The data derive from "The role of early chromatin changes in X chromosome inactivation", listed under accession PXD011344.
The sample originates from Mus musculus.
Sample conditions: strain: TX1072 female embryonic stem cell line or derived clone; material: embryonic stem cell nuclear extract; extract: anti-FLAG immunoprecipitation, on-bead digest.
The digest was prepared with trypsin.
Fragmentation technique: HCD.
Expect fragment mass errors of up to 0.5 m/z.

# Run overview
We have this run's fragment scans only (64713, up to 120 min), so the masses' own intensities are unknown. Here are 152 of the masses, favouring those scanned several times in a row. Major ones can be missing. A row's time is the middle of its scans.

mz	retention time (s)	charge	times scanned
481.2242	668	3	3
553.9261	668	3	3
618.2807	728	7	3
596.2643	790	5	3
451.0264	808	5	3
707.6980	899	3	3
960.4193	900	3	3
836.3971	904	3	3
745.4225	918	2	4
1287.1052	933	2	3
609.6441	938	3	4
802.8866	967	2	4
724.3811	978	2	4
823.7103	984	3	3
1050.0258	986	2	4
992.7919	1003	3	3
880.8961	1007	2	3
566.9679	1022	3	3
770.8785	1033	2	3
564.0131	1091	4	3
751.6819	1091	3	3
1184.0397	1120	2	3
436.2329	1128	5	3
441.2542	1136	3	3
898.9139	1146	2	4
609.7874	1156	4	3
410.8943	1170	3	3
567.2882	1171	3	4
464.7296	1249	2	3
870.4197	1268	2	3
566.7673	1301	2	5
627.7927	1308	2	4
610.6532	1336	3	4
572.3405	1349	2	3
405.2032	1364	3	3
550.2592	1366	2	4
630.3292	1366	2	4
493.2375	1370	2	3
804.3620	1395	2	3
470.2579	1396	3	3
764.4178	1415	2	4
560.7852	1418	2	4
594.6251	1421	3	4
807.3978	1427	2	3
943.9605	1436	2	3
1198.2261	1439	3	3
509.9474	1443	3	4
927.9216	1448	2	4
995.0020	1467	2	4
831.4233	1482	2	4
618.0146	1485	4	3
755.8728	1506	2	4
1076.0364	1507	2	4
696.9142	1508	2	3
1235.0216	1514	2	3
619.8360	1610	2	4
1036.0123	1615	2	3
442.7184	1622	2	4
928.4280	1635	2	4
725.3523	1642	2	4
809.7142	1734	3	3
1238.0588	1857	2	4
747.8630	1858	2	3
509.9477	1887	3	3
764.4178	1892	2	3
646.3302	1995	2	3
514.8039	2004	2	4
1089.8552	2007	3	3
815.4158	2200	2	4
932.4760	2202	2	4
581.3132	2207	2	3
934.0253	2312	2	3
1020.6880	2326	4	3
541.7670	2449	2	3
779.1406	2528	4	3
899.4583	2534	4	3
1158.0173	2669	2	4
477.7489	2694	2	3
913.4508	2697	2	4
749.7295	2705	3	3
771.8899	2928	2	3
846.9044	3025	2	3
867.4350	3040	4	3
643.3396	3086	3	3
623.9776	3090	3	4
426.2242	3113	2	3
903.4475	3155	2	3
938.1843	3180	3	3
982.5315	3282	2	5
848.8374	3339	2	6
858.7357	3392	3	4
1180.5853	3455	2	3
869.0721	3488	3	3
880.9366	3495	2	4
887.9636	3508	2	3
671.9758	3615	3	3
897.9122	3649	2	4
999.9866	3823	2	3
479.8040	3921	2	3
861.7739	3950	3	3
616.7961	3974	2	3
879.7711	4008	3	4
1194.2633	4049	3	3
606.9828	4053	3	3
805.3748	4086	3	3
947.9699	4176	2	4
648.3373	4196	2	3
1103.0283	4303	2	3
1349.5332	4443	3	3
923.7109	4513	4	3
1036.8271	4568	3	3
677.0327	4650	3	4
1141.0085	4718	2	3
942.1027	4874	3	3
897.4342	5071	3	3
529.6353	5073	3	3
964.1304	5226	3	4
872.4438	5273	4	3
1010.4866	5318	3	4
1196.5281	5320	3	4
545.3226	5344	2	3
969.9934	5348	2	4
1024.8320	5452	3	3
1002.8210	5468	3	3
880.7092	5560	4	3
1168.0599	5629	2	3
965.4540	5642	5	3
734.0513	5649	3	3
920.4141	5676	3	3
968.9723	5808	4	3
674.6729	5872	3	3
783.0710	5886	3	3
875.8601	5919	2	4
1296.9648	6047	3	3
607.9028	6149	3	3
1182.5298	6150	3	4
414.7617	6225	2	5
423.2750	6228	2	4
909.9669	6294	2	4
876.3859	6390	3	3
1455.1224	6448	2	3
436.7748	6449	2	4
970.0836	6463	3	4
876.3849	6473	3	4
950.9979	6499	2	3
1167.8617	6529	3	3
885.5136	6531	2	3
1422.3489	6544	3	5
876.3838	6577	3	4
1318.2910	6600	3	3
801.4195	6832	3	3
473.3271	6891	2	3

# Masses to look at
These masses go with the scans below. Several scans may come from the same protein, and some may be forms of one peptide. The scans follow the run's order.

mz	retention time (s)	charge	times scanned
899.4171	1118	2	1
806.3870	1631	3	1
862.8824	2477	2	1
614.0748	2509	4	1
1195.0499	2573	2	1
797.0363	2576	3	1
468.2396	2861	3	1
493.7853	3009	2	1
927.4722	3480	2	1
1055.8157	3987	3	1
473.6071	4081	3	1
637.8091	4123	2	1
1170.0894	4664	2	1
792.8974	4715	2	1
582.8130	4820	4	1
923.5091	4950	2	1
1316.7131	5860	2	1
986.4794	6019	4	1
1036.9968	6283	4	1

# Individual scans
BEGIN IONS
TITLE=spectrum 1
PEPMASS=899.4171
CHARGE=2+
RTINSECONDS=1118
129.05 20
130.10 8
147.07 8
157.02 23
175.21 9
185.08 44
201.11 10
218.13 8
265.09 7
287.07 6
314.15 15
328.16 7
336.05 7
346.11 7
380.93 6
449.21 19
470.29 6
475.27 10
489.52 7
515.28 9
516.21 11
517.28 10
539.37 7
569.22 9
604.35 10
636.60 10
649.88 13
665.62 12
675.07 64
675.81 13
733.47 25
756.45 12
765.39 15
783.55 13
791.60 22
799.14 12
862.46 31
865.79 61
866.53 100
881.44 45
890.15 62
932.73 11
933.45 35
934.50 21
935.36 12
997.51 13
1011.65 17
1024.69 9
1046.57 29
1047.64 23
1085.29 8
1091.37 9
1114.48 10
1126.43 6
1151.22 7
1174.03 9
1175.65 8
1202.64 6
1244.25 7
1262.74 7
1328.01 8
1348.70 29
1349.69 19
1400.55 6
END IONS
Suggested sequence: no reliable match

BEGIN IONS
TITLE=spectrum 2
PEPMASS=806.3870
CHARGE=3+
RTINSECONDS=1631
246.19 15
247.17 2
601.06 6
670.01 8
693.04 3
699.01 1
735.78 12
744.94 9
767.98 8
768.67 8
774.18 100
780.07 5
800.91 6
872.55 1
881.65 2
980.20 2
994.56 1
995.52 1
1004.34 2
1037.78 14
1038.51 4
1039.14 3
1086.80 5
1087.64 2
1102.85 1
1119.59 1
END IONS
Suggested sequence: EEAVDRTAPAAAETTNESETVPK picked at isotope +1 (confidence 85%)
Assigned peaks: y9 at 1004.34 | b20^2 at 1037.78 | b21^2 at 1086.80

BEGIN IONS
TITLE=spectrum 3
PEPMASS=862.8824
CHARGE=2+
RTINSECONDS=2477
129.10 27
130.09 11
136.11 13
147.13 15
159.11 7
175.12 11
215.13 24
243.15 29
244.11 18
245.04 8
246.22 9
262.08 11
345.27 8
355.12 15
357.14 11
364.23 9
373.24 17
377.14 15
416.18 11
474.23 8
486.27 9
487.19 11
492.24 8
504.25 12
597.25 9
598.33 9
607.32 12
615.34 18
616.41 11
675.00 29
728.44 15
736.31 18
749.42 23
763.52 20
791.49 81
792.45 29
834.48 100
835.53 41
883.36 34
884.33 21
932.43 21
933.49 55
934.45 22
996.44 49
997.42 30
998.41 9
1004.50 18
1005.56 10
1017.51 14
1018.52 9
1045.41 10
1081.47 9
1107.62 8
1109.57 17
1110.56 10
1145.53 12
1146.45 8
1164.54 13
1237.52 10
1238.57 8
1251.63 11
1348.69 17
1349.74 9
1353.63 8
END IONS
Suggested sequence: FNDPSGCAPSPGAYDVK (confidence 99%)
Assigned peaks: y1-18 at 129.10 | immonium Y at 136.11 | y1 at 147.13 | y2 at 246.22 | b2 at 262.08 | b3 at 377.14 | b4 at 474.23 | y14^2 at 675.00 | y7 at 749.42 | y9 at 933.49 | y9 isotope at 934.45 | y10 at 1004.50 | y10 isotope at 1005.56 | y11 at 1107.62 | y12 at 1164.54 | y13 at 1251.63 | y14 at 1348.69 | y14 isotope at 1349.74

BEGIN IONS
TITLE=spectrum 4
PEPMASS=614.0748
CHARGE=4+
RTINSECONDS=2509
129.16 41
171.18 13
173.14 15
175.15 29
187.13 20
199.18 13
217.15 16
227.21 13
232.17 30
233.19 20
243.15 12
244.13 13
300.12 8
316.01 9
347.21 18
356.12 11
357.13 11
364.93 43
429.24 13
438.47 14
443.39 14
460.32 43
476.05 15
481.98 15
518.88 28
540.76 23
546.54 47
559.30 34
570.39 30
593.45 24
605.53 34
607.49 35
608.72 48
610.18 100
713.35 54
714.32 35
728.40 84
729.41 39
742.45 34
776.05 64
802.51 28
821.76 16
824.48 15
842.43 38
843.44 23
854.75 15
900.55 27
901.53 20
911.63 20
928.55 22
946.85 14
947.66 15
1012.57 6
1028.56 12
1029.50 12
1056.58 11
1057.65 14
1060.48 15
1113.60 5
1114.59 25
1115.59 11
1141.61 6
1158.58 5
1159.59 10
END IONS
Suggested sequence: KEVERFDVATHLQTAPELVDR (confidence 99%)
Assigned peaks: y1 at 175.15 | y6^2 at 364.93 | b11^3 at 438.47 | b12^3 at 476.05 | b13^3 at 518.88 | b16^3 at 608.72 | b12^2 at 713.35 | y6 at 728.40 | y6 isotope at 729.41 | y8 at 900.55 | y8 isotope at 901.53 | y9 at 1028.56 | b9-18 at 1056.58 | b9-17 at 1057.65 | y10 at 1141.61 | b10-17 at 1158.58

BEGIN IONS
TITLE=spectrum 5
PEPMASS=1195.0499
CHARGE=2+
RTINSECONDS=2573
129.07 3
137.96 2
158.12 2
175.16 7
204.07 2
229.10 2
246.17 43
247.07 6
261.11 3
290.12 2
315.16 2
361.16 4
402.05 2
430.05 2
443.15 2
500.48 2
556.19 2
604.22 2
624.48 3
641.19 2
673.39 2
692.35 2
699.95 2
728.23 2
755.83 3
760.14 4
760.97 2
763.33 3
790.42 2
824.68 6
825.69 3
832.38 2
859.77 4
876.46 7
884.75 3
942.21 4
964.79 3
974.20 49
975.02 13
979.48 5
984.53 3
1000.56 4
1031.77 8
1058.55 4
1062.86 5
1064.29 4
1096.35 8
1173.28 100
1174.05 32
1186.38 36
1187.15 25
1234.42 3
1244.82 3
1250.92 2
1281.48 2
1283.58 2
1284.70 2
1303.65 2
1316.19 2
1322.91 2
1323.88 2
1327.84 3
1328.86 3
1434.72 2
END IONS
Suggested sequence: TPEDIGEEQRTQELAAMEDAR (confidence 99%)
Assigned peaks: y1-17 at 158.12 | y1 at 175.16 | y2-17 at 229.10 | y2 at 246.17 | y3 at 361.16 | b4 at 443.15 | b5 at 556.19 | y5-17 at 604.22 | y6 at 692.35 | y13^2 at 760.14 | y7 at 763.33 | y8 at 876.46 | y17^2 at 974.20 | y18^2 at 1031.77 | y19^2 at 1096.35 | parent-18^2 at 1186.38

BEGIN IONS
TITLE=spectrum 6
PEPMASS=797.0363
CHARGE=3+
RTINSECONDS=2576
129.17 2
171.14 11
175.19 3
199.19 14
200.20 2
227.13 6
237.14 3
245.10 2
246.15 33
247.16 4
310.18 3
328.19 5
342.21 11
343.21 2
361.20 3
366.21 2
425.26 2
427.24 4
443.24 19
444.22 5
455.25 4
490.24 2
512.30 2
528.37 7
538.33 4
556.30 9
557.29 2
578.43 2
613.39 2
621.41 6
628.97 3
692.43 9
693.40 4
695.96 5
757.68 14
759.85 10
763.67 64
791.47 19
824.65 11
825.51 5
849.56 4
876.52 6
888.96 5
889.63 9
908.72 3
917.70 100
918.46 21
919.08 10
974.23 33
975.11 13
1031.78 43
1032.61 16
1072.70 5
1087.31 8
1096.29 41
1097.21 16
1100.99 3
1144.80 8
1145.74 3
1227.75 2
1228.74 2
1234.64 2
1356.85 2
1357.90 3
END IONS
The same neutral mass as scan 5, at another charge and at about the same time. Shared peaks include that scan's y2, y3, y6, y8, y13^2, y17^2, y18^2 and y19^2.
Suggested sequence: TPEDIGEEQRTQELAAMEDAR (confidence 99%)
Assigned peaks: a2 at 171.14 | y1 at 175.19 | b2 at 199.19 | y2 at 246.15 | b3-18 at 310.18 | b3 at 328.19 | y3 at 361.20 | b4-18 at 425.26 | b4 at 443.24 | b4 isotope at 444.22 | y4 at 490.24 | a5 at 528.37 | b5-18 at 538.33 | b5 at 556.30 | b5 isotope at 557.29 | b10^2 at 578.43 | b6 at 613.39 | y5 at 621.41 | b11^2 at 628.97 | y6 at 692.43 | y6 isotope at 693.40 | y12^2 at 695.96 | b13^2 at 757.68 | y13^2 at 759.85 | y20^3 at 763.67 | parent-18^3 at 791.47 | y14^2 at 824.65 | b15^2 at 849.56 | y8 at 876.52 | y15^2 at 888.96 | y16^2 at 917.70 | y17^2 at 974.23 | y18^2 at 1031.78 | b19^2 at 1072.70 | y19^2 at 1096.29 | y20^2 at 1144.80 | y11 at 1234.64

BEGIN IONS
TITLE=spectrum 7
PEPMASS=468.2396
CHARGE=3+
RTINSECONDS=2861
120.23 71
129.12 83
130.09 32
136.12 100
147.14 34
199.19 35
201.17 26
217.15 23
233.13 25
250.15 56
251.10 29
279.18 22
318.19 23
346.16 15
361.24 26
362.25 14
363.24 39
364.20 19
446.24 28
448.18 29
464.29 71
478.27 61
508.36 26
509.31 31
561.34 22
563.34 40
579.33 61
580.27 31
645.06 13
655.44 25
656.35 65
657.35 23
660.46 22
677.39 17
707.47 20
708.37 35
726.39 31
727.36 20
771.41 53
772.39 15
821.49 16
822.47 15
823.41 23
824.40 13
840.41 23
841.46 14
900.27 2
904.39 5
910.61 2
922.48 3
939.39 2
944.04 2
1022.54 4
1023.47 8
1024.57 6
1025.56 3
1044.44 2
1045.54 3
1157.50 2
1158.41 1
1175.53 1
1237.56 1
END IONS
Suggested sequence: KTSFVNFTDICK (confidence 99%)
Assigned peaks: immonium F at 120.23 | y1-18 at 129.12 | y1 at 147.14 | y2-17 or b4^2 at 233.13 | y2 at 250.15 | y3-17 at 346.16 | y3 at 363.24 | b4-18 at 446.24 | b4 at 464.29 | y4 at 478.27 | y5-18 at 561.34 | b5 at 563.34 | y5 at 579.33 | y5 isotope at 580.27 | b6 at 677.39 | y6 at 726.39 | y7-17 at 823.41 | y7 at 840.41 | y7 isotope at 841.46 | y8-17 at 922.48 | y8 at 939.39 | b9-18 at 1022.54 | b9-17 at 1023.47 | b9-17 isotope at 1024.57

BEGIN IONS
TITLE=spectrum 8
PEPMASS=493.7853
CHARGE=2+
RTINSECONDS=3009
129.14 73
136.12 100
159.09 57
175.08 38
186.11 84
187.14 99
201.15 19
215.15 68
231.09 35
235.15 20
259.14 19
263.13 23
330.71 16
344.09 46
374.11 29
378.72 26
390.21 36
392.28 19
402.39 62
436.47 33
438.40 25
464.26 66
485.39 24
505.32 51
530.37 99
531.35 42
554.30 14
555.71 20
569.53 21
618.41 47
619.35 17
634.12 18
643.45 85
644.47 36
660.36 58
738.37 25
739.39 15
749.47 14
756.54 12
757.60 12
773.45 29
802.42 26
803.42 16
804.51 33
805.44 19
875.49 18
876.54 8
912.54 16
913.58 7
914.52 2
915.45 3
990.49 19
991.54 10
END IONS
Suggested sequence: DDLIKVQR (confidence 99%)
Assigned peaks: y1 at 175.08 | b2 at 231.09 | b3 at 344.09 | y6^2 at 378.72 | y3 at 402.39 | y7^2 at 436.47 | y4 at 530.37 | y4 isotope at 531.35 | y5 at 643.45 | y5 isotope at 644.47 | y6 at 756.54

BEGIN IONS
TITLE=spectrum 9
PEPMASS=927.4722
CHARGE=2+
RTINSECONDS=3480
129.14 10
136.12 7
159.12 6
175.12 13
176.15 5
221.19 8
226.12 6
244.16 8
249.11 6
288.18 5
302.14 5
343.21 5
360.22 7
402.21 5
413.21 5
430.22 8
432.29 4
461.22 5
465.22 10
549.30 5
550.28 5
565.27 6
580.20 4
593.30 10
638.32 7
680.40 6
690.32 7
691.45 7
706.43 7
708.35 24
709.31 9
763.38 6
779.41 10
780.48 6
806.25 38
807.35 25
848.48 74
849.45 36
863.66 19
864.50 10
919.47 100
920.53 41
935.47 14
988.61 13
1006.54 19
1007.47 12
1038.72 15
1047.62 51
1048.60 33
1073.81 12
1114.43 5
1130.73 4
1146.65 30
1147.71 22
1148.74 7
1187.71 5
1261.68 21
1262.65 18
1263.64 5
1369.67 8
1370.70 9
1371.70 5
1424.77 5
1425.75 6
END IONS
Suggested sequence: KDWYDVKAPAMFNIR (confidence 99%)
Assigned peaks: immonium Y at 136.12 | immonium W at 159.12 | y1 at 175.12 | b2-18 at 226.12 | b2 at 244.16 | y2 at 288.18 | b3-17 at 413.21 | b3 at 430.22 | y4 at 549.30 | a4 at 565.27 | b4 at 593.30 | y5 at 680.40 | b5-18 at 690.32 | b5 at 708.35 | b5 isotope at 709.31 | a6 at 779.41 | y13^2 at 806.25 | b6 at 807.35 | y7 at 848.48 | y7 isotope at 849.45 | y14^2 at 863.66 | y8 at 919.47 | y8 isotope at 920.53 | b7 at 935.47 | b8-18 at 988.61 | b8 at 1006.54 | b8 isotope at 1007.47 | y9 at 1047.62 | y9 isotope at 1048.60 | y10 at 1146.65 | y10 isotope at 1147.71 | y11 at 1261.68 | y11 isotope at 1262.65 | y12 at 1424.77

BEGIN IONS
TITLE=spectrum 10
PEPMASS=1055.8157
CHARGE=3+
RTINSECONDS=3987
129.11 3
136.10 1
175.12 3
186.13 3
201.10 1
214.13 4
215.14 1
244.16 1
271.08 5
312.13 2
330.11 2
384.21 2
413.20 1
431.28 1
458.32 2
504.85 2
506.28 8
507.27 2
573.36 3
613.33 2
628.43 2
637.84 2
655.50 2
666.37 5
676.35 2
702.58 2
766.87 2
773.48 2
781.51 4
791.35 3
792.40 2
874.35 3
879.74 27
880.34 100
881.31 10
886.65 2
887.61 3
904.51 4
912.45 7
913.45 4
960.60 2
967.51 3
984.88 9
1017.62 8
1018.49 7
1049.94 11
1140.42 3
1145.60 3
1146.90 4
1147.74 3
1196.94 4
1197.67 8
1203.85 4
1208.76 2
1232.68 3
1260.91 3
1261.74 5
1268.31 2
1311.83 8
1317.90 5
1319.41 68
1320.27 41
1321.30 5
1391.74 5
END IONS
Suggested sequence: NVGIFLKN(deam)EDDEEEEEEKDEAEDLLGR (confidence 45%); or NVGIFLKNEDDEEEEEEKDEAEDLLGR picked at isotope +1 (confidence 5%)
A deamidated peptide is hard to tell from a heavier isotope of the unmodified one.
Assigned peaks (first sequence): y1 at 175.12 | a2 at 186.13 | b3 at 271.08 | b4 at 384.21 | y4 at 458.32 | y5 at 573.36 | y11^2 at 637.84 | y7 at 773.48 | y16^2 at 960.60 | y25^3 at 984.88 | y9 at 1017.62 | parent-18^3 at 1049.94 | y10 at 1145.60 | b20^2 at 1196.94 | b21^2 at 1232.68 | y21^2 at 1261.74 | y23^2 at 1391.74

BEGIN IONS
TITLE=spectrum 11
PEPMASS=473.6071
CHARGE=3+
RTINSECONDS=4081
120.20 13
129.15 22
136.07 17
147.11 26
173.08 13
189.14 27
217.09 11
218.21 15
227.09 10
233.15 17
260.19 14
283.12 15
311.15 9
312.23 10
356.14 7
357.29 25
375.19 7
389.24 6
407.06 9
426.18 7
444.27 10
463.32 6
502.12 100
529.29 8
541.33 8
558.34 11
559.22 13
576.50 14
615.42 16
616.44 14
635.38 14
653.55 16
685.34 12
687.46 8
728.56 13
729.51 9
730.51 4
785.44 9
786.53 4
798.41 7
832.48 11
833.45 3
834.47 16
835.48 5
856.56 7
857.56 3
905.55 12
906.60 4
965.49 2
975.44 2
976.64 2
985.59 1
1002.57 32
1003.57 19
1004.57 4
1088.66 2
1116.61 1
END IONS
Suggested sequence: LSCLPAFKDLIAK (confidence 99%)
Assigned peaks: immonium F at 120.20 | y1-18 at 129.15 | y1 at 147.11 | a2 at 173.08 | y2 at 218.21 | a4 at 389.24 | y11^3 at 407.06 | y4 at 444.27 | y9^2 at 502.12 | y5-18 at 541.33 | y10^2 at 558.34 | y5 at 559.22 | y12^2 at 653.55 | y6 at 687.46 | y7 at 834.47 | y7 isotope at 835.48 | y8 at 905.55 | y8 isotope at 906.60 | b9 at 975.44 | y9 at 1002.57 | y9 isotope at 1003.57 | b10 at 1088.66

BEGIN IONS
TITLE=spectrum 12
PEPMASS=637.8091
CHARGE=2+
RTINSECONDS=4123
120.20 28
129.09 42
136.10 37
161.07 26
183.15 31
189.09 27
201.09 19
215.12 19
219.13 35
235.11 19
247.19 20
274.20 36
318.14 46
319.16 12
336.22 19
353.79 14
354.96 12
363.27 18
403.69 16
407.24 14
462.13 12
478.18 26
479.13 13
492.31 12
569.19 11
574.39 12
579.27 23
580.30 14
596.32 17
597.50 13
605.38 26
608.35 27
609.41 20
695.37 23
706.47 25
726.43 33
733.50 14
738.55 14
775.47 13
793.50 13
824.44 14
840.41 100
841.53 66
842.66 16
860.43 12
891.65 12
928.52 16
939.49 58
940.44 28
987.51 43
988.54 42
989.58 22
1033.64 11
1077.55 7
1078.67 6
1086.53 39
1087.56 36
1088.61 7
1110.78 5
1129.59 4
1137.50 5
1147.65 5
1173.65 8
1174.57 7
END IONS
Relative to scan 7, this peptide measures about 128.09 Da lighter. The peaks in common include that scan's y3, y4, y5, y6, y7 and y8. Moved by the same mass: scan 7's b4 to 336.22 (b3 here).
Suggested sequence: TSFVNFTDICK (confidence 99%)
Assigned peaks: immonium F at 120.20 | y1-18 at 129.09 | a2 at 161.07 | b2 at 189.09 | b3-18 at 318.14 | b3 at 336.22 | y3 at 363.27 | a4 at 407.24 | y4 at 478.18 | y5 at 579.27 | y6 at 726.43 | y7 at 840.41 | y7 isotope at 841.53 | y8 at 939.49 | y8 isotope at 940.44 | y9 at 1086.53 | y10 at 1173.65 | y10 isotope at 1174.57

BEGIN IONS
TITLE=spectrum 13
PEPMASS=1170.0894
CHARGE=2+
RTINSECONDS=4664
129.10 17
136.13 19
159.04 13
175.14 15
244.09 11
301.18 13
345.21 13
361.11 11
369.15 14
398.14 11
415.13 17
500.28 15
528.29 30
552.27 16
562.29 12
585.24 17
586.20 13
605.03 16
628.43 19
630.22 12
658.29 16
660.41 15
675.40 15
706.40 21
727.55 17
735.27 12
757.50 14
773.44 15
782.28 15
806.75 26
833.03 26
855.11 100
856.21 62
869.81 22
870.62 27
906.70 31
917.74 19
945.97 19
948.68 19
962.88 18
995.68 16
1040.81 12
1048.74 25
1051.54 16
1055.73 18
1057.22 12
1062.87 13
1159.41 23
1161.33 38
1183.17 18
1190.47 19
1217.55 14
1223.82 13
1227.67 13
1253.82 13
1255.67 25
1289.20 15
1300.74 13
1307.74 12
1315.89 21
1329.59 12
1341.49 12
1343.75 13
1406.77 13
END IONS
Suggested sequence: NEGNIFPNPEATFVKEITYR (confidence 99%)
Assigned peaks: immonium Y at 136.13 | y1 at 175.14 | b2 at 244.09 | b3 at 301.18 | b4-17 at 398.14 | b4 at 415.13 | a5 at 500.28 | b5 at 528.29 | y4 at 552.27 | b6-17 at 658.29 | b6 at 675.40 | y12^2 at 727.55 | y14^2 at 833.03 | y15^2 at 906.70 | y18^2 at 1048.74 | y8 at 1055.73 | parent-18^2 at 1161.33 | y10 at 1227.67

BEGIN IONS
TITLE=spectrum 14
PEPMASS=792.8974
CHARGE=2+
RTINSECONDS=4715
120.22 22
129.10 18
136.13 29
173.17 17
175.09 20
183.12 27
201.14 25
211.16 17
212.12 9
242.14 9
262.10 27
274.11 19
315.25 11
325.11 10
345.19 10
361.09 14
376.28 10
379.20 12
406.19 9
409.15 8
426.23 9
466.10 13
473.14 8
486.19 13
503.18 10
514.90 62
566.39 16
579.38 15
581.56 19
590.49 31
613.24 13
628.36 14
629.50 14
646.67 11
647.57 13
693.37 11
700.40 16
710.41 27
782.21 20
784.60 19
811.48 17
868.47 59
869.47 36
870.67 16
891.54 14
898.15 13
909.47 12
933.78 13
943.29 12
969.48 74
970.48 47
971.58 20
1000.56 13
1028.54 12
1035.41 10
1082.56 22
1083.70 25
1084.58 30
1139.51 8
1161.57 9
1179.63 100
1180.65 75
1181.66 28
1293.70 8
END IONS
Suggested sequence: GSFNPITGTMLSGFR (confidence 99%)
Assigned peaks: immonium F at 120.22 | y1 at 175.09 | b3-18 at 274.11 | y3 at 379.20 | b4 at 406.19 | y4 at 466.10 | b5-17 at 486.19 | b5 at 503.18 | y5 at 579.38 | y11^2 at 590.49 | y12^2 at 647.57 | y6-17 at 693.37 | b7-17 at 700.40 | y6 at 710.41 | y7 at 811.48 | y8 at 868.47 | y8 isotope at 869.47 | y9 at 969.48 | y9 isotope at 970.48 | y10 at 1082.56 | y11-18 at 1161.57 | y11 at 1179.63 | y11 isotope at 1180.65 | y12 at 1293.70

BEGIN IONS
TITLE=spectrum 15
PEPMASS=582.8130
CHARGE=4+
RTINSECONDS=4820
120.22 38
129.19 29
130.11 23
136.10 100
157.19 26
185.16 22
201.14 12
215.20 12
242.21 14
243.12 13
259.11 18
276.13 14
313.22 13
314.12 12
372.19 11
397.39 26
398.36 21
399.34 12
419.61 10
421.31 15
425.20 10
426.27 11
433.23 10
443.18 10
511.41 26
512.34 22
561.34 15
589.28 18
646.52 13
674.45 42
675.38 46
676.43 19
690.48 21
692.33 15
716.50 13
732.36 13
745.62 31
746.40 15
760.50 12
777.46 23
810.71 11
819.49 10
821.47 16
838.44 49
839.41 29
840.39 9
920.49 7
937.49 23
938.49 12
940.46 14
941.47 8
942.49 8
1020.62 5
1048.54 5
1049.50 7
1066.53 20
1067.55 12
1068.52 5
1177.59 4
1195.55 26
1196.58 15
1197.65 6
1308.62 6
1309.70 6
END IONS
Suggested sequence: LKGVIYFQAIEEVYYDHLK (confidence 99%)
Assigned peaks: immonium F at 120.22 | y1-18 at 129.19 | immonium Y at 136.10 | b2 at 242.21 | y3 at 397.39 | b5 at 511.41 | y4 at 512.34 | y9-18^2 at 589.28 | b6 at 674.45 | y5 at 675.38 | y5 isotope at 676.43 | y11^2 or b17^3 at 690.48 | y12-18^2 or b13^2 at 745.62 | b7 at 821.47 | y6 at 838.44 | y6 isotope at 839.41 | y7-17 at 920.49 | y7 at 937.49 | y7 isotope at 938.49 | b9 at 1020.62 | y8-18 at 1048.54 | y8-17 at 1049.50 | y8 at 1066.53 | y8 isotope at 1067.55 | y9-18 at 1177.59 | y9 at 1195.55 | y9 isotope at 1196.58 | y10 at 1308.62 | y10 isotope at 1309.70

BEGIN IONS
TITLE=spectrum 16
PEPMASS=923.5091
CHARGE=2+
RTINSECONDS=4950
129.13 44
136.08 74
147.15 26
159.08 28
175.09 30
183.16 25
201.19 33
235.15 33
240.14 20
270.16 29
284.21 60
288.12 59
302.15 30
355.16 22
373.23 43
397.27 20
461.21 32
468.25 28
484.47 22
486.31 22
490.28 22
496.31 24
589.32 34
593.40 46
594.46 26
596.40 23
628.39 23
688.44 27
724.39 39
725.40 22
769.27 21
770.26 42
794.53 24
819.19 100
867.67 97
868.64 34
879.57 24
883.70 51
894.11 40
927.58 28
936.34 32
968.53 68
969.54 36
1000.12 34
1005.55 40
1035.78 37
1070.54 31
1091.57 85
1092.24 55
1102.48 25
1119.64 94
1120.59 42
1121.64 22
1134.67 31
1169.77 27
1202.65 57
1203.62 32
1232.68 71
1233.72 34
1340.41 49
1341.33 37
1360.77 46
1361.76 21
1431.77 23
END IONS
Suggested sequence: ISTLAQLNCTLVQNLSK (confidence 99%)
Assigned peaks: y1-18 at 129.13 | y1 at 147.15 | b2-18 at 183.16 | b2 at 201.19 | b3-18 at 284.21 | b3 at 302.15 | b4-18 at 397.27 | y4 at 461.21 | b5-18 at 468.25 | b5 at 486.31 | y5 at 589.32 | b6-18 at 596.40 | y6 at 688.44 | b9-17 at 927.58 | y9 at 1005.55 | y10-17 at 1102.48 | y10 at 1119.64 | y10 isotope at 1120.59 | y11 at 1232.68 | y11 isotope at 1233.72 | y12 at 1360.77 | y12 isotope at 1361.76 | y13 at 1431.77

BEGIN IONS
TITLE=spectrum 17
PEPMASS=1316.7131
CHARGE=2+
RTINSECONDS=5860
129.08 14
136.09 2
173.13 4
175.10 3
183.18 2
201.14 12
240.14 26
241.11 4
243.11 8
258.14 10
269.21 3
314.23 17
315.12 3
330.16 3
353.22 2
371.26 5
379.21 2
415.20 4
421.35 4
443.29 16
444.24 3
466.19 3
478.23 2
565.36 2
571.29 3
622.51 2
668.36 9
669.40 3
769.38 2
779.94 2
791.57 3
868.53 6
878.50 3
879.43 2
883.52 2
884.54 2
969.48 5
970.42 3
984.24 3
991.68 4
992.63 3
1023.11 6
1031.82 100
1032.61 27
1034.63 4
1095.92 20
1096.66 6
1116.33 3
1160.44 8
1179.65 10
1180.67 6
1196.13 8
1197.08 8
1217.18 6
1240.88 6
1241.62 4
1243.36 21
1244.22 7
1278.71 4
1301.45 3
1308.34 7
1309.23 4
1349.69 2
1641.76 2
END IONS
Relative to scan 14, this peptide measures about 1047.63 Da heavier. The peaks in common include scan 14's y1, y3, y4, y8, y9 and y11.
Suggested sequence: SLIEKPPILGGSFNPITGTMLSGFR (confidence 99%)
Assigned peaks: a2 at 173.13 | y1 at 175.10 | b2-18 at 183.18 | b2 at 201.14 | b3 at 314.23 | y3 at 379.21 | a4 at 415.20 | b4 at 443.29 | b4 isotope at 444.24 | y4 at 466.19 | b5 at 571.29 | b6 at 668.36 | b6 isotope at 669.40 | y8 at 868.53 | b8 at 878.50 | y9 at 969.48 | y9 isotope at 970.42 | b9 at 991.68 | y20^2 at 1031.82 | y21^2 at 1095.92 | y11 at 1179.65 | y11 isotope at 1180.67

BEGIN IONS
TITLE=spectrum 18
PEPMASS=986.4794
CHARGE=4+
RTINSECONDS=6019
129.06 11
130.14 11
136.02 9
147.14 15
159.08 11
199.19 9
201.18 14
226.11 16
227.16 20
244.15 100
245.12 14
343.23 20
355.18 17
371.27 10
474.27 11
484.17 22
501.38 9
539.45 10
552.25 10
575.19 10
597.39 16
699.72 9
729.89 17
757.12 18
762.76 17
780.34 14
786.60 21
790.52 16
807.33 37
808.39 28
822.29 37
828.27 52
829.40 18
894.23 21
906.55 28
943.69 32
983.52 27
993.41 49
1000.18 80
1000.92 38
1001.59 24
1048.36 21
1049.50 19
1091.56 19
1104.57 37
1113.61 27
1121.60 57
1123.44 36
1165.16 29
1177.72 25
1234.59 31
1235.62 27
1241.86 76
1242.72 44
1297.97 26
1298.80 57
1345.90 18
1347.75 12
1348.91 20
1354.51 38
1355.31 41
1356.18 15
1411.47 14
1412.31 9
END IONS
Suggested sequence: EKEERGEAVDEGEIAENLPEQEILIQSVCETMVPK picked at isotope +1 (confidence 55%); or EKEERGEAVDEGEIAEN(deam)LPEQEILIQSVCETMVPK (confidence 15%); or EKEERGEAVDEGEIAENLPEQ(deam)EILIQSVCETMVPK (confidence 15%)
Assigned peaks (first sequence): y1-18 at 129.06 | y1 at 147.14 | y2-18 at 226.11 | y2-17 at 227.16 | y2 at 244.15 | y3 at 343.23 | y4 at 474.27 | y5 at 575.19 | b13^2 at 729.89 | y7 at 807.33 | b15^2 or b22-18^3 at 822.29 | b22^3 at 828.27 | y8 at 906.55 | b17^2 at 943.69 | y9 at 993.41 | b18^2 at 1000.18 | b19^2 at 1048.36 | y10 at 1121.60 | b30^3 at 1123.44 | y11 at 1234.59 | y11 isotope at 1235.62 | b22^2 at 1241.86 | y12 at 1347.75 | b24^2 at 1354.51 | b25^2 at 1411.47

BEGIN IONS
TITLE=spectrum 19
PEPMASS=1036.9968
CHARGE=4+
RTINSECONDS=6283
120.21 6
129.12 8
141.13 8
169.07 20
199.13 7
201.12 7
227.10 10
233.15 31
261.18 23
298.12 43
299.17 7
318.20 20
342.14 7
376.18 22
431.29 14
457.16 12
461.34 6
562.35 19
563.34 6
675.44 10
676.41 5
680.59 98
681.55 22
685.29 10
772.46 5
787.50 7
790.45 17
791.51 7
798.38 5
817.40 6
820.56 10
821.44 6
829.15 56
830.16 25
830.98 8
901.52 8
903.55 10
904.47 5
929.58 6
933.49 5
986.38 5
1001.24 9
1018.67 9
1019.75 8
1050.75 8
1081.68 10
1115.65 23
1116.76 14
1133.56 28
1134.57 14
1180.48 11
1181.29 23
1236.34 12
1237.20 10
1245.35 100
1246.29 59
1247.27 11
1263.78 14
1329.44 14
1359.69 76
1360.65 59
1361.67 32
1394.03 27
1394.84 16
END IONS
Suggested sequence: IFDIDEAEEAIKDVKIESDAQEPAEPEDDLDIMLGNK (confidence 99%)
Assigned peaks: immonium F at 120.21 | y1-18 at 129.12 | a2 at 233.15 | y2 or b2 at 261.18 | y3 at 318.20 | b3 at 376.18 | y4 at 431.29 | a4 at 461.34 | y5 at 562.35 | y5 isotope at 563.34 | y6 at 675.44 | y6 isotope at 676.41 | y12^2 at 680.59 | y7-18 at 772.46 | y7 at 790.45 | y7 isotope at 791.51 | y15^2 at 829.15 | y8 at 903.55 | y8 isotope at 904.47 | b25^3 at 929.58 | b8 at 933.49 | y9 at 1018.67 | y19^2 at 1050.75 | y10-18 or b10-18 at 1115.65 | y10 or b10 at 1133.56 | b21^2 at 1180.48 | b22-18^2 at 1236.34 | b22^2 at 1245.35 | b24^2 at 1329.44 | y12 at 1359.69 | y12 isotope at 1360.65 | b25^2 at 1394.03

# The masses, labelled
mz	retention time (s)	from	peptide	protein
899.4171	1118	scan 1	unassigned	-
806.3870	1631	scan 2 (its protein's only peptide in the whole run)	EEAVDRTAPAAAETTNESETVPK picked at isotope +1	Ccp110 (rests on one peptide)
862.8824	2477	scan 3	FNDPSGCAPSPGAYDVK	Hmmr
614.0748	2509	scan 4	KEVERFDVATHLQTAPELVDR	Utp11
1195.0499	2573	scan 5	TPEDIGEEQRTQELAAMEDAR	Phldb2
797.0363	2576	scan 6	TPEDIGEEQRTQELAAMEDAR	Phldb2
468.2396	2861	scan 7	KTSFVNFTDICK	Eif2s2
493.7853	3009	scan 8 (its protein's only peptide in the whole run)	DDLIKVQR	D17H6S56E-5 (rests on one peptide)
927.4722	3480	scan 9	KDWYDVKAPAMFNIR	Rps3a
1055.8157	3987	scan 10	NVGIFLKN(deam)EDDEEEEEEKDEAEDLLGR (only a guess)	Supt16h, if the peptide is right
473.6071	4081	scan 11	LSCLPAFKDLIAK	Dync1h1
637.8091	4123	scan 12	TSFVNFTDICK	Eif2s2
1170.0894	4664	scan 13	NEGNIFPNPEATFVKEITYR	Supt16h
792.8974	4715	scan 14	GSFNPITGTMLSGFR	Med19
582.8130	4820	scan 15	LKGVIYFQAIEEVYYDHLK	Phldb2
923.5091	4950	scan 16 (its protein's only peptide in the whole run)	ISTLAQLNCTLVQNLSK	Ccnb1 (rests on one peptide)
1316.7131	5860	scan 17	SLIEKPPILGGSFNPITGTMLSGFR	Med19
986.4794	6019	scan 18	EKEERGEAVDEGEIAENLPEQEILIQSVCETMVPK picked at isotope +1 (modification uncertain)	Dync1h1
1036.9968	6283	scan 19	IFDIDEAEEAIKDVKIESDAQEPAEPEDDLDIMLGNK	Eif2s2

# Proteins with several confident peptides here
- Scans 5, 6 and 15: 2 peptides of Pleckstrin homology-like domain family B member 2 (Phldb2, Q8K1N2). These scans cover residues 570-590 and 1181-1199 of its 1249 residues.
- Scans 7, 12 and 19: 3 peptides of Eukaryotic translation initiation factor 2 subunit 2 (Eif2s2, Q99L45). These scans cover residues 88-124 and 214-225 of its 331 residues.
- Scans 11 and 18: 2 peptides of Cytoplasmic dynein 1 heavy chain 1 (Dync1h1, Q9JHU4). These scans cover residues 2112-2146 and 3936-3948 of its 4644 residues.
- Scans 14 and 17: 2 peptides of Mediator of RNA polymerase II transcription subunit 19 (Med19, Q8C1S0). These scans cover residues 129-153 of its 244 residues.